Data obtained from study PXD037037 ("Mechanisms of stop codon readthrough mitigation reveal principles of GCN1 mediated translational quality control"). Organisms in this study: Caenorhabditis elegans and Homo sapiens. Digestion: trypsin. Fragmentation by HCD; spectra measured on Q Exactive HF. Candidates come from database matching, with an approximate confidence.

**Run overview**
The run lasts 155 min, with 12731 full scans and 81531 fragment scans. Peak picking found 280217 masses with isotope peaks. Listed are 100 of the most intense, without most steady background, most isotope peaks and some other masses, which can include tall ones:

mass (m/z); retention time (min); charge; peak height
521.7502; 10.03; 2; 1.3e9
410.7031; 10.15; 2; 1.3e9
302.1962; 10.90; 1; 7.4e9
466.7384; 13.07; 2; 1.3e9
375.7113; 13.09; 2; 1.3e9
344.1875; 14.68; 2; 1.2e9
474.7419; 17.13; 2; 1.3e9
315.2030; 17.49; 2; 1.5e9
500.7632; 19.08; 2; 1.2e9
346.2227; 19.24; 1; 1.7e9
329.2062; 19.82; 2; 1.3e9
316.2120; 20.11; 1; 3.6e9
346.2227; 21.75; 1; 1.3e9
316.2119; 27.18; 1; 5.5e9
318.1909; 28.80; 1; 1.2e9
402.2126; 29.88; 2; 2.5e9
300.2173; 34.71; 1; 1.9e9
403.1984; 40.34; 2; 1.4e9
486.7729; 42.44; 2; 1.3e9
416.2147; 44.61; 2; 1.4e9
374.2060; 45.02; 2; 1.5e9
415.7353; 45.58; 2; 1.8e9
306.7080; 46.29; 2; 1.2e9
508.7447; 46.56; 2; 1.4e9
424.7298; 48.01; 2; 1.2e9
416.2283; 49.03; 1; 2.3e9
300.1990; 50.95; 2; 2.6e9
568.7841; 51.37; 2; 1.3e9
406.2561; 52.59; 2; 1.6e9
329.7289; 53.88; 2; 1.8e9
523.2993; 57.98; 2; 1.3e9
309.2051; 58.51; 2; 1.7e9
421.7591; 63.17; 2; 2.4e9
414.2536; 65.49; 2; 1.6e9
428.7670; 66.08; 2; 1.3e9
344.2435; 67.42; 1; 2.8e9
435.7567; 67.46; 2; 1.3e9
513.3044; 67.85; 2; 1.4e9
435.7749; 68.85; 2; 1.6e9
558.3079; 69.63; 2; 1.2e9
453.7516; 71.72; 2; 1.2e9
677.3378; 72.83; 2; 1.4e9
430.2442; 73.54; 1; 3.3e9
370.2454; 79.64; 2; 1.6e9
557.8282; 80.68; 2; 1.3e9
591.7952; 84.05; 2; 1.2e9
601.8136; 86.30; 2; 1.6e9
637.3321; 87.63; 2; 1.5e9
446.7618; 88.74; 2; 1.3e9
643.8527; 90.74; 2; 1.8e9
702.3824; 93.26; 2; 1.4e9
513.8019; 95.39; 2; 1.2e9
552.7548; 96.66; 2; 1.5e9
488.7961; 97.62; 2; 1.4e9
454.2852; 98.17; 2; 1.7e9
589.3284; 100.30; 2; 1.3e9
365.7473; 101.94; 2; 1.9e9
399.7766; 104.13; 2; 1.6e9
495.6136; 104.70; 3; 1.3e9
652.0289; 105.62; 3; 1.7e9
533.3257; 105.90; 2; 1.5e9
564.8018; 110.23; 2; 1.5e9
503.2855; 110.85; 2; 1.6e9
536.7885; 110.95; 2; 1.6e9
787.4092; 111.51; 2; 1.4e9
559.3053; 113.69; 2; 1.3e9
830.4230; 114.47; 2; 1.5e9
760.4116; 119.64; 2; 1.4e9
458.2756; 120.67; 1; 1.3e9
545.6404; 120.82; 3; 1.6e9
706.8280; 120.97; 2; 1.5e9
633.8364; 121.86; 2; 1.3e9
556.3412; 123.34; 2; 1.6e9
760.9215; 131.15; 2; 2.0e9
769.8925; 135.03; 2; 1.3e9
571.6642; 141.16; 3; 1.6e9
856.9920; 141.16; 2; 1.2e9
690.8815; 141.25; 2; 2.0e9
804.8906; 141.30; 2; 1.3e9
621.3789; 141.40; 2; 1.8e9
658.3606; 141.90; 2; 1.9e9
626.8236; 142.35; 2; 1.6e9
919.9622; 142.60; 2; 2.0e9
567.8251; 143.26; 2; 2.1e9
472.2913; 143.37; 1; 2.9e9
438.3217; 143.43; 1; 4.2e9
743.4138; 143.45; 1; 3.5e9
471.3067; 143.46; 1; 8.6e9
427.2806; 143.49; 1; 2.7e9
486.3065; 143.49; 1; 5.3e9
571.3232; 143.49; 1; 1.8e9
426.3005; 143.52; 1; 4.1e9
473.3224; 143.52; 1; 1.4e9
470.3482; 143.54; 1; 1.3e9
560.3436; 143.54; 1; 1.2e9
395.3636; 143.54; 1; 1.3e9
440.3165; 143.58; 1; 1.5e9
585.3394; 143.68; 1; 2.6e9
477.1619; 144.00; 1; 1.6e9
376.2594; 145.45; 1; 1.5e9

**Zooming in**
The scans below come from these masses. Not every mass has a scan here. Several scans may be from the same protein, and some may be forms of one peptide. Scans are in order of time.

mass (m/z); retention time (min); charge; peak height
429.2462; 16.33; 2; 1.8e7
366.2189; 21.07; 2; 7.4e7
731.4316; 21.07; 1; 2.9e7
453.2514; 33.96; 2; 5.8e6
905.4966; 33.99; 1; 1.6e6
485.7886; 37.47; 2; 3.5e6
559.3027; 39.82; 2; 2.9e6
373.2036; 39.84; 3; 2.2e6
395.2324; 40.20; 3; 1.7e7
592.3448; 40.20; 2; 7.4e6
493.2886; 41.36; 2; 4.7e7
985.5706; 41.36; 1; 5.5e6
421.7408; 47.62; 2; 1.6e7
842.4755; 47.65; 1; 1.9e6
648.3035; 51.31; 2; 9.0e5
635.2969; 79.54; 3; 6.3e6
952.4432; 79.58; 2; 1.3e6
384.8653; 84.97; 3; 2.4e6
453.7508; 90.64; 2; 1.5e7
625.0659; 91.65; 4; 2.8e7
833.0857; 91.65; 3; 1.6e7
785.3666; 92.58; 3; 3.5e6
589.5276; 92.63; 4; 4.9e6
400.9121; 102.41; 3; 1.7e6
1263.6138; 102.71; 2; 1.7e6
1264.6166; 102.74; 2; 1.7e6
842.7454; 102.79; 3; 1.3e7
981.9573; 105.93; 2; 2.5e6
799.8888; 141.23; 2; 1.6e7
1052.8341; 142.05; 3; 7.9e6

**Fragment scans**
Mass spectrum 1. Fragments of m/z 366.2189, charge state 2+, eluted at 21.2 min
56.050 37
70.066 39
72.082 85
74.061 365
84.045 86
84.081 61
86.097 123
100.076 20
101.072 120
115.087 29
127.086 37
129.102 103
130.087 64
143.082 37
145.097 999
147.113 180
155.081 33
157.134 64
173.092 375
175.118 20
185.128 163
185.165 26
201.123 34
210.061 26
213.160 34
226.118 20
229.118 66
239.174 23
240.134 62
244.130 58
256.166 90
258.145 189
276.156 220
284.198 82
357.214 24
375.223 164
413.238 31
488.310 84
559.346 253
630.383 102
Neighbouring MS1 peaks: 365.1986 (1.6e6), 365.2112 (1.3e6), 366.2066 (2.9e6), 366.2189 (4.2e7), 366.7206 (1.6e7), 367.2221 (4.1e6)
Proposed sequence: TAALVEK [confident]
Interpreted peaks: immonium V 72.082, a1 74.061, immonium E-H2O 84.045, immonium K-NH3 84.081, immonium L/I 86.097, internal AA-CO 115.087, y1-H2O 129.102, y1-NH3 130.087, internal AA 143.082, a2 145.097, y1 147.113, b2-H2O 155.081, internal AL-CO 157.134, b2 173.092, internal AL 185.128, internal LV-CO 185.165, internal VE-CO 201.123, internal LV 213.160, b3-H2O 226.118, internal VE 229.118, b3 244.130, internal AAL 256.166, y2-H2O 258.145, y2 276.156, internal ALV 284.198, b4 357.214, y3 375.223, internal ALVE 413.238, y4 488.310, y5 559.346, y6 630.383

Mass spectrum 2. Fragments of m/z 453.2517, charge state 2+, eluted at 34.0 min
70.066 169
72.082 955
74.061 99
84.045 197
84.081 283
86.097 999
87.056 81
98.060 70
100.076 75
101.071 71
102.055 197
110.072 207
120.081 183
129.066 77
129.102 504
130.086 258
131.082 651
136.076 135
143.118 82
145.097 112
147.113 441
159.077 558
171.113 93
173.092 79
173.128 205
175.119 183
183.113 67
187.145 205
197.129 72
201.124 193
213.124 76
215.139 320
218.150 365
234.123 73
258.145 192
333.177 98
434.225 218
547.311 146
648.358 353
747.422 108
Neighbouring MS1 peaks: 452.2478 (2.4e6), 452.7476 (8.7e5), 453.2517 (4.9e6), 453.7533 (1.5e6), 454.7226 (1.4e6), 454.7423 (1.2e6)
Proposed sequence: SAVTITDAK [confident]
Interpreted peaks: immonium V 72.082, immonium T 74.061, immonium K-NH3 84.081, immonium L/I 86.097, y1-H2O 129.102, y1-NH3 130.086, a2 131.082, internal AV-CO 143.118, y1 147.113, b2 159.077, internal AV 171.113, internal TI-CO 187.145, internal TI-H2O 197.129, y2-NH3 201.124, internal TI 215.139, y2 218.150, b3 258.145, y3 333.177, y4 434.225, y5 547.311, y6 648.358, y7 747.422

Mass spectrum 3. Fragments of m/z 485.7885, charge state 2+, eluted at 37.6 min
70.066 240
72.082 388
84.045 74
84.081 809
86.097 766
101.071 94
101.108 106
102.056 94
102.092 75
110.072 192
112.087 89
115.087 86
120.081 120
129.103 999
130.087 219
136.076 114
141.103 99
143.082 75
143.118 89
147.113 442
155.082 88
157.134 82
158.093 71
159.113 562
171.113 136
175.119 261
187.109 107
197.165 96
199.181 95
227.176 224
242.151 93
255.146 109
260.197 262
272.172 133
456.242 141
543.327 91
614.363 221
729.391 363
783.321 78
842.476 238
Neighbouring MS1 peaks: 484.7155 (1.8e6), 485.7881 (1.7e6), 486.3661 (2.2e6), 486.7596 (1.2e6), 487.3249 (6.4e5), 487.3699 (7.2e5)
Proposed sequence: KLDAALSPR [confident]
Interpreted peaks: immonium P 70.066, immonium K-NH3 84.081, immonium L/I 86.097, a1 101.108, immonium R-NH3 112.087, y1-NH3 158.093, y1 175.119, y2-NH3 255.146, y2 272.172, y5 543.327, y6 614.363, y7 729.391, y8 842.476

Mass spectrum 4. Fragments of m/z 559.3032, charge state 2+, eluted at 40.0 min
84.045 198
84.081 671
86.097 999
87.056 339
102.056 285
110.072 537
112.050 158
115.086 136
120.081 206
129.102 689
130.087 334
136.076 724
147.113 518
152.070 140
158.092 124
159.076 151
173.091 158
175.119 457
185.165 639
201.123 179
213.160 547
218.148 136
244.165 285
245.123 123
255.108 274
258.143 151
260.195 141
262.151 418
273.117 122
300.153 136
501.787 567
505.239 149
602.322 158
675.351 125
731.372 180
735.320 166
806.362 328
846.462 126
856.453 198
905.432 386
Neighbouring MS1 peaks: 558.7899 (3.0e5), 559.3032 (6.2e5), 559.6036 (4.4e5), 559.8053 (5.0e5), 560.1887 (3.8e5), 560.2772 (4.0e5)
Proposed sequence: DRITQLESR [fairly confident]
Interpreted peaks: immonium E-H2O 84.045, immonium L/I 86.097, immonium E 102.056, y1-NH3 158.092, y1 175.119, y2-NH3 245.123, b2-NH3 255.108, y2 262.151, y8(2+) 501.787, y7 846.462, b7 856.453

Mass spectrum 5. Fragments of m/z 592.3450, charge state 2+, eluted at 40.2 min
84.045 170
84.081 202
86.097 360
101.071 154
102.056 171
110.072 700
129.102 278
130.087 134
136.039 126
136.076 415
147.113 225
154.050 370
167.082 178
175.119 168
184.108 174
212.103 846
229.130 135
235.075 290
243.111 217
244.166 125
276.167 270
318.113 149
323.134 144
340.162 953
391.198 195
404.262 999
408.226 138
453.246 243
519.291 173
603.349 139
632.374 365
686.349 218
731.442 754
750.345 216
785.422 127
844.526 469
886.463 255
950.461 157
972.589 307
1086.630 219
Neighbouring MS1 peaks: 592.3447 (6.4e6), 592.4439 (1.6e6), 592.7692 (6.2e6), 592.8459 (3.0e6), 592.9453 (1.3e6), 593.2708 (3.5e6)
Proposed sequence: PNQIVLDTRK [confident]
Interpreted peaks: immonium Q-NH3 84.045, immonium K-NH3 84.081, immonium L/I 86.097, immonium Q 101.071, y1-H2O 129.102, y1-NH3 130.087, y1 147.113, a2 184.108, b2 212.103, internal NQ 243.111, b3-NH3 323.134, b3 340.162, y3 404.262, b4 453.246, y4 519.291, y5 632.374, y6 731.442, y7 844.526, y8 972.589, y9 1086.630

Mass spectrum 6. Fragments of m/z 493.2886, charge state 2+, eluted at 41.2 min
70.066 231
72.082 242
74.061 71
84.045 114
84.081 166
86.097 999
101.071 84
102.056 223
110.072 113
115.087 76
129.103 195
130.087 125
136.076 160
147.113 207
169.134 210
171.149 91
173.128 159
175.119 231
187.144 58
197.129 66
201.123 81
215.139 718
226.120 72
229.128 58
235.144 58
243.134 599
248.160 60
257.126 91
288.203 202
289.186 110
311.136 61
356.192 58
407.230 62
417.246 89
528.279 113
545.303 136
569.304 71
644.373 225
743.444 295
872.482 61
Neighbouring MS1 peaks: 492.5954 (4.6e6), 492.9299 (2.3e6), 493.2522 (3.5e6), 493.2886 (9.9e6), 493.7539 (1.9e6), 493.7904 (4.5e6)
Proposed sequence: LEVVQQAAK [confident]
Interpreted peaks: immonium V 72.082, immonium E-H2O 84.045, immonium K-NH3 84.081, immonium L/I 86.097, immonium Q 101.071, immonium E 102.056, y1-H2O 129.103, y1-NH3 130.087, y1 147.113, y2-NH3 201.123, a2 215.139, internal QQ-CO 229.128, b2 243.134, internal QQ 257.126, y3 289.186, internal VQQ 356.192, y4 417.246, y5-NH3 528.279, y5 545.303, y6 644.373, y7 743.444, y8 872.482

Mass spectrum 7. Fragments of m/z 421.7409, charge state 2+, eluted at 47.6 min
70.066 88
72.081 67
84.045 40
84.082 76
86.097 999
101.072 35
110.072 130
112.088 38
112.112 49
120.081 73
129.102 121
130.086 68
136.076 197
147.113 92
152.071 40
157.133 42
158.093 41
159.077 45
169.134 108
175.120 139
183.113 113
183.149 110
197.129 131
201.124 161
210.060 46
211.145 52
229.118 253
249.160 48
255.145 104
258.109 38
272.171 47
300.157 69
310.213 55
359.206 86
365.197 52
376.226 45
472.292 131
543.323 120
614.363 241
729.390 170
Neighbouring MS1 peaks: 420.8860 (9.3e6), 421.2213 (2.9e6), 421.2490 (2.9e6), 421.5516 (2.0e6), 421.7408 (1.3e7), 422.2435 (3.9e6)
Compared with scan 3, this peptide measures about 128.10 Da lighter. Recurring here: that scan's y1, y2, y5, y6 and y7.
Proposed sequence: LDAALSPR [confident]
Interpreted peaks: immonium P 70.066, immonium L/I 86.097, immonium R-NH3 112.088, y1-NH3 158.093, y1 175.120, a2 201.124, b2 229.118, y2-NH3 255.145, internal DAA 258.109, y2 272.171, b3 300.157, y3 359.206, y7(2+) 365.197, y4 472.292, y5 543.323, y6 614.363, y7 729.390

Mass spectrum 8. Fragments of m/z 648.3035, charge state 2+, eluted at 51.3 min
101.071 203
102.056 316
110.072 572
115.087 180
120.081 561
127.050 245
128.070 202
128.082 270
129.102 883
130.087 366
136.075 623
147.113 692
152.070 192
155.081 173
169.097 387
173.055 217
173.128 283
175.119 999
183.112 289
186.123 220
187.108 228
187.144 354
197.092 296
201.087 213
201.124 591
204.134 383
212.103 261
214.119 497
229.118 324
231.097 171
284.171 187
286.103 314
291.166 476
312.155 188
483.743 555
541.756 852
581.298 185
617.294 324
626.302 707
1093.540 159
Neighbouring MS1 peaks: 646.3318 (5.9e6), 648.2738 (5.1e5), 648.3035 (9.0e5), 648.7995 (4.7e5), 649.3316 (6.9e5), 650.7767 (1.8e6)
Proposed sequence: no confident match

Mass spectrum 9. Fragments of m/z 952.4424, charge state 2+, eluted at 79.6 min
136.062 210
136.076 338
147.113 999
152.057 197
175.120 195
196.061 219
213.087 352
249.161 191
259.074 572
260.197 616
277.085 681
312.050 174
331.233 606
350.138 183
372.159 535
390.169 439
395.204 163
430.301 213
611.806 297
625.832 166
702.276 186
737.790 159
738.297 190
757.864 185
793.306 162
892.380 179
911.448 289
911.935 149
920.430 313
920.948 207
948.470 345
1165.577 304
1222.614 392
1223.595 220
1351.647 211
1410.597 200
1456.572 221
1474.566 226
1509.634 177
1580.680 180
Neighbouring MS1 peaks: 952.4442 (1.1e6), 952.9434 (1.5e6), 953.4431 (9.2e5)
Proposed sequence: EM(ox)LYEGPHDDEAAVAIK [confident]
Interpreted peaks: immonium Y 136.076, y1 147.113, b2-CH4SO 213.087, b2-H2O 259.074, y2 260.197, b2 277.085, y3 331.233, b3-H2O 372.159, b3 390.169, y4 430.301, y12(2+) 611.806, b12(2+) 702.276, b13(2+) 737.790, b13(2+) M+1 738.297, y14(2+) 757.864, y11 1165.577, y12 1222.614, y13 1351.647, b13-H2O 1456.572, b13 1474.566, b15-CH4SO 1580.680

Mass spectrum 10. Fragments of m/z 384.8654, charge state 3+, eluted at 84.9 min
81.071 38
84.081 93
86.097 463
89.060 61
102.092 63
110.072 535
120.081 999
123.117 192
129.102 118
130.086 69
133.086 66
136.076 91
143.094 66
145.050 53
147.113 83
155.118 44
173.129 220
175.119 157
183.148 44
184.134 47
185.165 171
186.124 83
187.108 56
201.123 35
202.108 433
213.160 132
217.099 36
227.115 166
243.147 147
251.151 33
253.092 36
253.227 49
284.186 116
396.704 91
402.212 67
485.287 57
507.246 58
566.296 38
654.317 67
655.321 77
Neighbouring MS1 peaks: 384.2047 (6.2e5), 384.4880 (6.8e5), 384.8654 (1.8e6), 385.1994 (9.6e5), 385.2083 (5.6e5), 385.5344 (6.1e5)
Proposed sequence: not identified

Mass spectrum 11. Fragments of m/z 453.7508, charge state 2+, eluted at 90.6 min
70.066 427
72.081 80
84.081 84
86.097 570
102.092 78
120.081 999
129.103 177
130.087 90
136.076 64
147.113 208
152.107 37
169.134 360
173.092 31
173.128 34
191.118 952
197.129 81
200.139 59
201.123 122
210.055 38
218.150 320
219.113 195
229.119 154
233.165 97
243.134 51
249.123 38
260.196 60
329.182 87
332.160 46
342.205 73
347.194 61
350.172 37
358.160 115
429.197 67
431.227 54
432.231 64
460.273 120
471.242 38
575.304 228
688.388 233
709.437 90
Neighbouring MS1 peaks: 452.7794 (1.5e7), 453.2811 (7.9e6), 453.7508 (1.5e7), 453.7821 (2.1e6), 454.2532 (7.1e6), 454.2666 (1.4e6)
Proposed sequence: AFIDLEAK [confident]
Interpreted peaks: immonium K-NH3 84.081, immonium L/I 86.097, immonium F 120.081, y1-H2O 129.103, y1-NH3 130.087, y1 147.113, a2 191.118, y2-H2O 200.139, y2-NH3 201.123, y2 218.150, b2 219.113, internal ID 229.119, internal LE 243.134, y3-H2O 329.182, internal IDL 342.205, y3 347.194, internal DLE 358.160, internal DLEA 429.197, y4 460.273, internal IDLE 471.242, y5 575.304, y6 688.388

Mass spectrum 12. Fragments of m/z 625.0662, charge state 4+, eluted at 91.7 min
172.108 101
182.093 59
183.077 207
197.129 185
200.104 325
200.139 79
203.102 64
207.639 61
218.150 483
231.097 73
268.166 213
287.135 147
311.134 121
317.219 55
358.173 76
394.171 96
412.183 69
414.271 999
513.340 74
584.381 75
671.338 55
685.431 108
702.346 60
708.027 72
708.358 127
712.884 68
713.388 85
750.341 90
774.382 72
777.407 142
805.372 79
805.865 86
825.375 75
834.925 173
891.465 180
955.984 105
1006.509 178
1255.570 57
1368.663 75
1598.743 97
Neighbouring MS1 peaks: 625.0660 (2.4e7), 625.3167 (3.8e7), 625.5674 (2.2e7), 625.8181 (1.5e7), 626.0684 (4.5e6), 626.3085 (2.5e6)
Proposed sequence: SAQAQTELDESHRDIMTAVPVAK [confident]
Interpreted peaks: internal AQ-CO 172.108, internal VP 197.129, internal AQ 200.104, y2-H2O 200.139, internal TE-CO 203.102, y4(2+) 207.639, y2 218.150, internal TE 231.097, internal AVP 268.166, b3 287.135, y3 317.219, b4 358.173, y4 414.271, y5 513.340, y6 584.381, y18(3+) 671.338, y7 685.431, y13(2+) 712.884, y13(2+) M+1 713.388, y14(2+) 777.407, y15(2+) 834.925, y16(2+) 891.465, y17(2+) 955.984, y18(2+) 1006.509

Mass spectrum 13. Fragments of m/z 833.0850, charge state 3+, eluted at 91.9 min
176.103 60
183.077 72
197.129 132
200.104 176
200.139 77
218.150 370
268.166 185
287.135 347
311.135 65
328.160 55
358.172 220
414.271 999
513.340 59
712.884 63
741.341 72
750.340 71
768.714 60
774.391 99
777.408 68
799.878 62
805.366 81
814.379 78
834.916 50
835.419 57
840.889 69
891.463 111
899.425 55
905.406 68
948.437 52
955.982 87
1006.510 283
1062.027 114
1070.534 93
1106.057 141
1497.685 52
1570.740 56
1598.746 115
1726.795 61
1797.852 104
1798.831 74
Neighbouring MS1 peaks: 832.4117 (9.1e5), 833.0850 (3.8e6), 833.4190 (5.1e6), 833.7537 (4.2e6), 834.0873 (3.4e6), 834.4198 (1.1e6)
Same neutral mass as scan 12, at another charge and at about the same time. The peaks in common include that scan's y4, y5, y13(2+), y14(2+), y15(2+), y16(2+), y17(2+) and y18(2+).
Proposed sequence: SAQAQTELDESHRDIMTAVPVAK [confident]
Interpreted peaks: internal VP 197.129, internal AQ 200.104, y2-H2O 200.139, y2 218.150, internal AVP 268.166, b3 287.135, internal QAQ 328.160, b4 358.172, y4 414.271, y5 513.340, y13(2+) 712.884, y14(2+) 777.408, y15(2+) 834.916, y15(2+) M+1 835.419, y16(2+) 891.463, b17-H2O(2+) 948.437, y17(2+) 955.982, y18(2+) 1006.510, y19-NH3(2+) 1062.027, y19(2+) 1070.534, y20(2+) 1106.057

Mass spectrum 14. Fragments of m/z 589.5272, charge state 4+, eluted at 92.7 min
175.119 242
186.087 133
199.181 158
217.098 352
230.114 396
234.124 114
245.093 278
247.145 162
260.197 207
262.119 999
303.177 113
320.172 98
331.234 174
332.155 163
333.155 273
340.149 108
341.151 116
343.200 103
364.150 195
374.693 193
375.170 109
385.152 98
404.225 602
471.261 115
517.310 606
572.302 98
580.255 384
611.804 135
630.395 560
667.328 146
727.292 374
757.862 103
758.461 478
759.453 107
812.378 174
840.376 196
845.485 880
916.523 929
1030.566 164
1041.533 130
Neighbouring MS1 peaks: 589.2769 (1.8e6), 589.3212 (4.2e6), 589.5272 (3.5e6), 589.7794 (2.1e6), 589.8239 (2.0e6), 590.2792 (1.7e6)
Proposed sequence: YRMEM(ox)LYEGPHDDEAAVAIK isolated at M+1 [fairly confident]
Interpreted peaks: y2 260.197, b2 320.172, y3 331.234, b5(2+) 364.150, b4 580.255, y12(2+) 611.804, y13-H2O(2+) 667.328, b5 727.292, y14(2+) 757.862, a6 812.378, b6 840.376

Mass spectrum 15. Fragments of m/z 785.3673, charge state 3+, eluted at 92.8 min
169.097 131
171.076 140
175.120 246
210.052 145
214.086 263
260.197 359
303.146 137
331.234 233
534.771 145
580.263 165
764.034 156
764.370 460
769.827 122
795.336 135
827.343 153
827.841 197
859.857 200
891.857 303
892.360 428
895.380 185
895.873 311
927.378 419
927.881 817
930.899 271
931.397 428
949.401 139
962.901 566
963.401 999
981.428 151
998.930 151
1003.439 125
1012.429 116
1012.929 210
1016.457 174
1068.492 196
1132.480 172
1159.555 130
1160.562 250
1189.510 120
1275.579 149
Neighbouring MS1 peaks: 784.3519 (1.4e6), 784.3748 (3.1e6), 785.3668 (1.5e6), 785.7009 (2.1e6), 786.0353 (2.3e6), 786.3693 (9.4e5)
Relative to scan 9, this peptide measures about 450.21 Da heavier. Shared peaks include scan 9's y2 and y3. Moved by the same mass, divided by the ion's charge: scan 9's b12(2+) to 927.378 (b15(2+) here), b13(2+) to 962.901 (b16(2+) here).
Proposed sequence: YRMEM(ox)LYEGPHDDEAAVAIK [fairly confident]; else YRM(ox)EMLYEGPHDDEAAVAIK [doubtful]
Positional isomers that this scan does not fully resolve.
Interpreted peaks (best match): y2 260.197, b2-NH3 303.146, y3 331.234, y10(2+) 534.771, b4 580.263, p-CH4SO(3+) 764.034, b12(2+) 769.827, b13(2+) 827.343, b13(2+) M+1 827.841, b14(2+) 891.857, b14(2+) M+1 892.360, b15(2+) 927.378, b15(2+) M+1 927.881, b16(2+) 962.901, b16(2+) M+1 963.401, b7 1003.439, b17(2+) 1012.429, b17(2+) M+1 1012.929, b8 1132.480, b9 1189.510

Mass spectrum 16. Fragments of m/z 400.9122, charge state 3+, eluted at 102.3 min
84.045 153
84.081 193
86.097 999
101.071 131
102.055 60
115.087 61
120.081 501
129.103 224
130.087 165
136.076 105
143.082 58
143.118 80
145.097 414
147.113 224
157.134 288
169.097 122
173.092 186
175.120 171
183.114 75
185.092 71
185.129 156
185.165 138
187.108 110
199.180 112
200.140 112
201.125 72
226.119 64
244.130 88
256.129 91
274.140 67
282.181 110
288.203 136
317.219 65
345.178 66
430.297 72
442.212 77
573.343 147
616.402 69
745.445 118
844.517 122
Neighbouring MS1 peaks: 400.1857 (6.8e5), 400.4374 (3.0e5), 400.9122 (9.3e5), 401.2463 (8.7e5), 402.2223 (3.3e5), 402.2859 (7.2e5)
Against scan 1, the neutral mass is about 469.29 Da heavier. Shared peaks include that scan's b2, b3 and y1. Moved by the same mass: scan 1's y2 to 745.445 (y6 here), y3 to 844.517 (y7 here).
Proposed sequence: TAALVEK(cm)LGIK [leaning]
Interpreted peaks: immonium E-H2O 84.045, immonium K-NH3 84.081, immonium L/I 86.097, immonium E 102.055, internal AA-CO 115.087, y1-H2O 129.103, y1-NH3 130.087, internal AA 143.082, a2 145.097, y1 147.113, internal AL-CO 157.134, b2 173.092, internal AL 185.129, b3-H2O 226.119, b3 244.130, y3 317.219, y5 616.402, y6 745.445, y7 844.517

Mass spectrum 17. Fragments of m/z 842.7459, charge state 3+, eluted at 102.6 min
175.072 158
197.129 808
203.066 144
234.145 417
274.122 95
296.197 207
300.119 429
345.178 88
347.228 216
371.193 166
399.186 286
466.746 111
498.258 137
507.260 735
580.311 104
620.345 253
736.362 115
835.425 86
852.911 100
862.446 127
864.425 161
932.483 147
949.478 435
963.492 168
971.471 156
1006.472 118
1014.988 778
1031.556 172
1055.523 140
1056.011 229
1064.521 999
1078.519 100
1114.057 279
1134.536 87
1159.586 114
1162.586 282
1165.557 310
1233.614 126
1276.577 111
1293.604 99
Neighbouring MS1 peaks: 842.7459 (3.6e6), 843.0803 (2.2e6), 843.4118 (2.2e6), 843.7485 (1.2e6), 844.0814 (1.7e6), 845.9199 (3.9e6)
Proposed sequence: SDPVVSYRETVQSESNQIC(cam)LSK [confident]
Interpreted peaks: a2 175.072, internal PV 197.129, b2 203.066, y2 234.145, internal IC(cam) 274.122, internal PVV 296.197, b3 300.119, y3 347.228, a4 371.193, b4 399.186, b5 498.258, y4 507.260, y5 620.345, y7 862.446, y8 949.478, y16(2+) 971.471, y17-NH3(2+) 1006.472, y17(2+) 1014.988, y18-H2O(2+) 1055.523, y18-NH3(2+) 1056.011, y18(2+) 1064.521, y9 1078.519, y19(2+) 1114.057, b10 1134.536, y20(2+) 1162.586, y10 1165.557, b11 1233.614, y11-NH3 1276.577, y11 1293.604

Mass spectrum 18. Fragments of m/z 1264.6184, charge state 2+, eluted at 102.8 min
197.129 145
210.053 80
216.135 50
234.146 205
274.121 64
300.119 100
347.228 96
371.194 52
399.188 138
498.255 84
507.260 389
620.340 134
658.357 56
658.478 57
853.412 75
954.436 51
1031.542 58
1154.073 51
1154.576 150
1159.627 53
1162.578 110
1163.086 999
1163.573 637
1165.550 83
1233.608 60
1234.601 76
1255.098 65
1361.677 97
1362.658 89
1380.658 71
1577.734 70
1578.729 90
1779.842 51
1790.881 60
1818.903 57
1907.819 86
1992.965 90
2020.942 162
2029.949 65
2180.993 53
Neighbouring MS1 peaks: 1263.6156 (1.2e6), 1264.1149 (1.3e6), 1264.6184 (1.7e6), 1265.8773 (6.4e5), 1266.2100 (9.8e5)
Proposed sequence: SDPVVSYRETVQ(deam)SESNQIC(cam)LSK isolated at M+1 [fairly confident]
Interpreted peaks: internal PV 197.129, y2-H2O 216.135, y2 234.146, internal IC(cam) 274.121, b3 300.119, y3 347.228, a4 371.194, b4 399.188, b5 498.255, y4 507.260, y5 620.340, b17(2+) 954.436, y20-H2O(2+) 1154.073, y20-H2O(2+) M+1 1154.576, y20(2+) 1163.086, y10 1165.550, b11 1233.608, b11 M+1 1234.601, p-H2O(2+) 1255.098, b12 1362.658, b14 1578.729, y15 1779.842, b18 2020.942, y17 2029.949, b19 2180.993

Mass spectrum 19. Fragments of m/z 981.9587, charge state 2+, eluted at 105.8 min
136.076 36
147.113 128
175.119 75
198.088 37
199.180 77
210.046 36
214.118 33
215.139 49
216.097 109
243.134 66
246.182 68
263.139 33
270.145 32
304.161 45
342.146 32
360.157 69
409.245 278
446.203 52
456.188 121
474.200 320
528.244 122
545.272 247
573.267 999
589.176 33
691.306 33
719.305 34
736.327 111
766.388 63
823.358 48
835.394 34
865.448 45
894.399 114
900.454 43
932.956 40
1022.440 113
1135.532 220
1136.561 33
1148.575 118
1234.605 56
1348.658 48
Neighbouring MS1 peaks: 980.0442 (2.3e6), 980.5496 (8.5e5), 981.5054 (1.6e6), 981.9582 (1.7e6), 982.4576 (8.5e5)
Proposed sequence: LEEENNVLQATW(diox)AEER [fairly confident]
Interpreted peaks: y1 175.119, a2 215.139, b2 243.134, y2 304.161, y6 823.358, y7 894.399, y8 1022.440, y9 1135.532, y10 1234.605, y11 1348.658

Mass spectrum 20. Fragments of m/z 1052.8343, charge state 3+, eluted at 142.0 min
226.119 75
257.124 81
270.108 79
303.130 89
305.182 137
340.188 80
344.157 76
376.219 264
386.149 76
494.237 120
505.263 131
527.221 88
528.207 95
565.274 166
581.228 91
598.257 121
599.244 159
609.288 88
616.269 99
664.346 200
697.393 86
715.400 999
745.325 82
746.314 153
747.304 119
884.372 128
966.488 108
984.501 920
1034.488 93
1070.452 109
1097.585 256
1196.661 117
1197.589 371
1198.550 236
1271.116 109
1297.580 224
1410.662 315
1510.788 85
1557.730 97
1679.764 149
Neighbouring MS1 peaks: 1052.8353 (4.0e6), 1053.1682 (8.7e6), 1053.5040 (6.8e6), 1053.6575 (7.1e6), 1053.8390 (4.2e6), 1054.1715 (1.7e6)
Proposed sequence: SNTGGQAFPQC(cam)VFDHWQVLPGDPLEAGTK [fairly confident]
Interpreted peaks: internal PQ 226.119, internal GQA 257.124, internal PGD 270.108, b3 303.130, y3 305.182, internal PLE 340.188, internal TGGQ 344.157, y4 376.219, internal PQC(cam) 386.149, y5 505.263, b6-H2O 527.221, b6-NH3 528.207, b7-H2O 598.257, b7-NH3 599.244, internal PGDPLE 609.288, b7 616.269, y7-H2O 697.393, y7 715.400, b8-H2O 745.325, b8-NH3 746.314, y10-H2O 966.488, y10 984.501, y11 1097.585, y12 1196.661, y21(2+) 1197.589, y22(2+) 1271.116, y14 1510.788

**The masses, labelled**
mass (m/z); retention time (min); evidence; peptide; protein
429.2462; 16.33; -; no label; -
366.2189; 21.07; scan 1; TAALVEK; eef-2
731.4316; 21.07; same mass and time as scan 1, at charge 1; TAALVEK; eef-2
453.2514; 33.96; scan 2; SAVTITDAK; nra-2
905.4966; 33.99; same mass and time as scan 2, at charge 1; SAVTITDAK; nra-2
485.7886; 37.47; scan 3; KLDAALSPR; Dynein regulatory complex subunit 4 (Q9XW20)
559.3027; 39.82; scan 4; DRITQLESR; Dynein regulatory complex subunit 4 (Q9XW20)
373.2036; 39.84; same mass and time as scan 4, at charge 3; DRITQLESR; Dynein regulatory complex subunit 4 (Q9XW20)
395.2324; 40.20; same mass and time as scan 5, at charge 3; PNQIVLDTRK; eef-2
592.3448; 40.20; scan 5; PNQIVLDTRK; eef-2
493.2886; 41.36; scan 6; LEVVQQAAK; Dynein regulatory complex subunit 4 (Q9XW20)
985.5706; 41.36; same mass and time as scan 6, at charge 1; LEVVQQAAK; Dynein regulatory complex subunit 4 (Q9XW20)
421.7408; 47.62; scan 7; LDAALSPR; Dynein regulatory complex subunit 4 (Q9XW20)
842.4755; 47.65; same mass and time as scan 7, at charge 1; LDAALSPR; Dynein regulatory complex subunit 4 (Q9XW20)
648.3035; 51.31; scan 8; no label; -
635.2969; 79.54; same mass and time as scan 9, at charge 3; EM(ox)LYEGPHDDEAAVAIK; eef-2
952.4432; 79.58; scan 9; EM(ox)LYEGPHDDEAAVAIK; eef-2
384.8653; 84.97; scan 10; no label; -
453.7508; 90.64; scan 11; AFIDLEAK; nra-2
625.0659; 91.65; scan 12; SAQAQTELDESHRDIMTAVPVAK; Dynein regulatory complex subunit 4 (Q9XW20)
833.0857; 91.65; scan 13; SAQAQTELDESHRDIMTAVPVAK; Dynein regulatory complex subunit 4 (Q9XW20)
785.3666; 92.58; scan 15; YRMEM(ox)LYEGPHDDEAAVAIK (site uncertain); eef-2
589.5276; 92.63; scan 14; YRMEM(ox)LYEGPHDDEAAVAIK isolated at M+1; eef-2
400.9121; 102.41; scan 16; TAALVEK(cm)LGIK (uncertain); eef-2, if the peptide is right
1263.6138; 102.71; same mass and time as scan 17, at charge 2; SDPVVSYRETVQSESNQIC(cam)LSK; eef-2
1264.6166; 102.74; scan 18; SDPVVSYRETVQ(deam)SESNQIC(cam)LSK isolated at M+1; eef-2
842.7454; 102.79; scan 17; SDPVVSYRETVQSESNQIC(cam)LSK; eef-2
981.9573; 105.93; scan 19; LEEENNVLQATW(diox)AEER; Dynein regulatory complex subunit 4 (Q9XW20)
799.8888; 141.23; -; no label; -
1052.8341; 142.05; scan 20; SNTGGQAFPQC(cam)VFDHWQVLPGDPLEAGTK; eef-2

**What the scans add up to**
- Scans 1, 5, 9, 14, 15, 17, 18 and 20: 6 peptides of Elongation factor 2 (eef-2, P29691). These scans cover residues 306-312, 361-380, 567-588 and 796-834 of its 852 residues. Scan 16 may belong here too.
- Scans 2 and 11: 2 peptides of Nicalin (nra-2, A5JYX8). These scans cover residues 120-127 and 498-506 of its 563 residues.
- Scans 3, 4, 6, 7, 12, 13 and 19: 6 peptides of Dynein regulatory complex subunit 4 (CELE_Y18D10A.11, Q9XW20). These scans cover residues 44-52, 54-71, 146-161 and 178-200 of its 248 residues.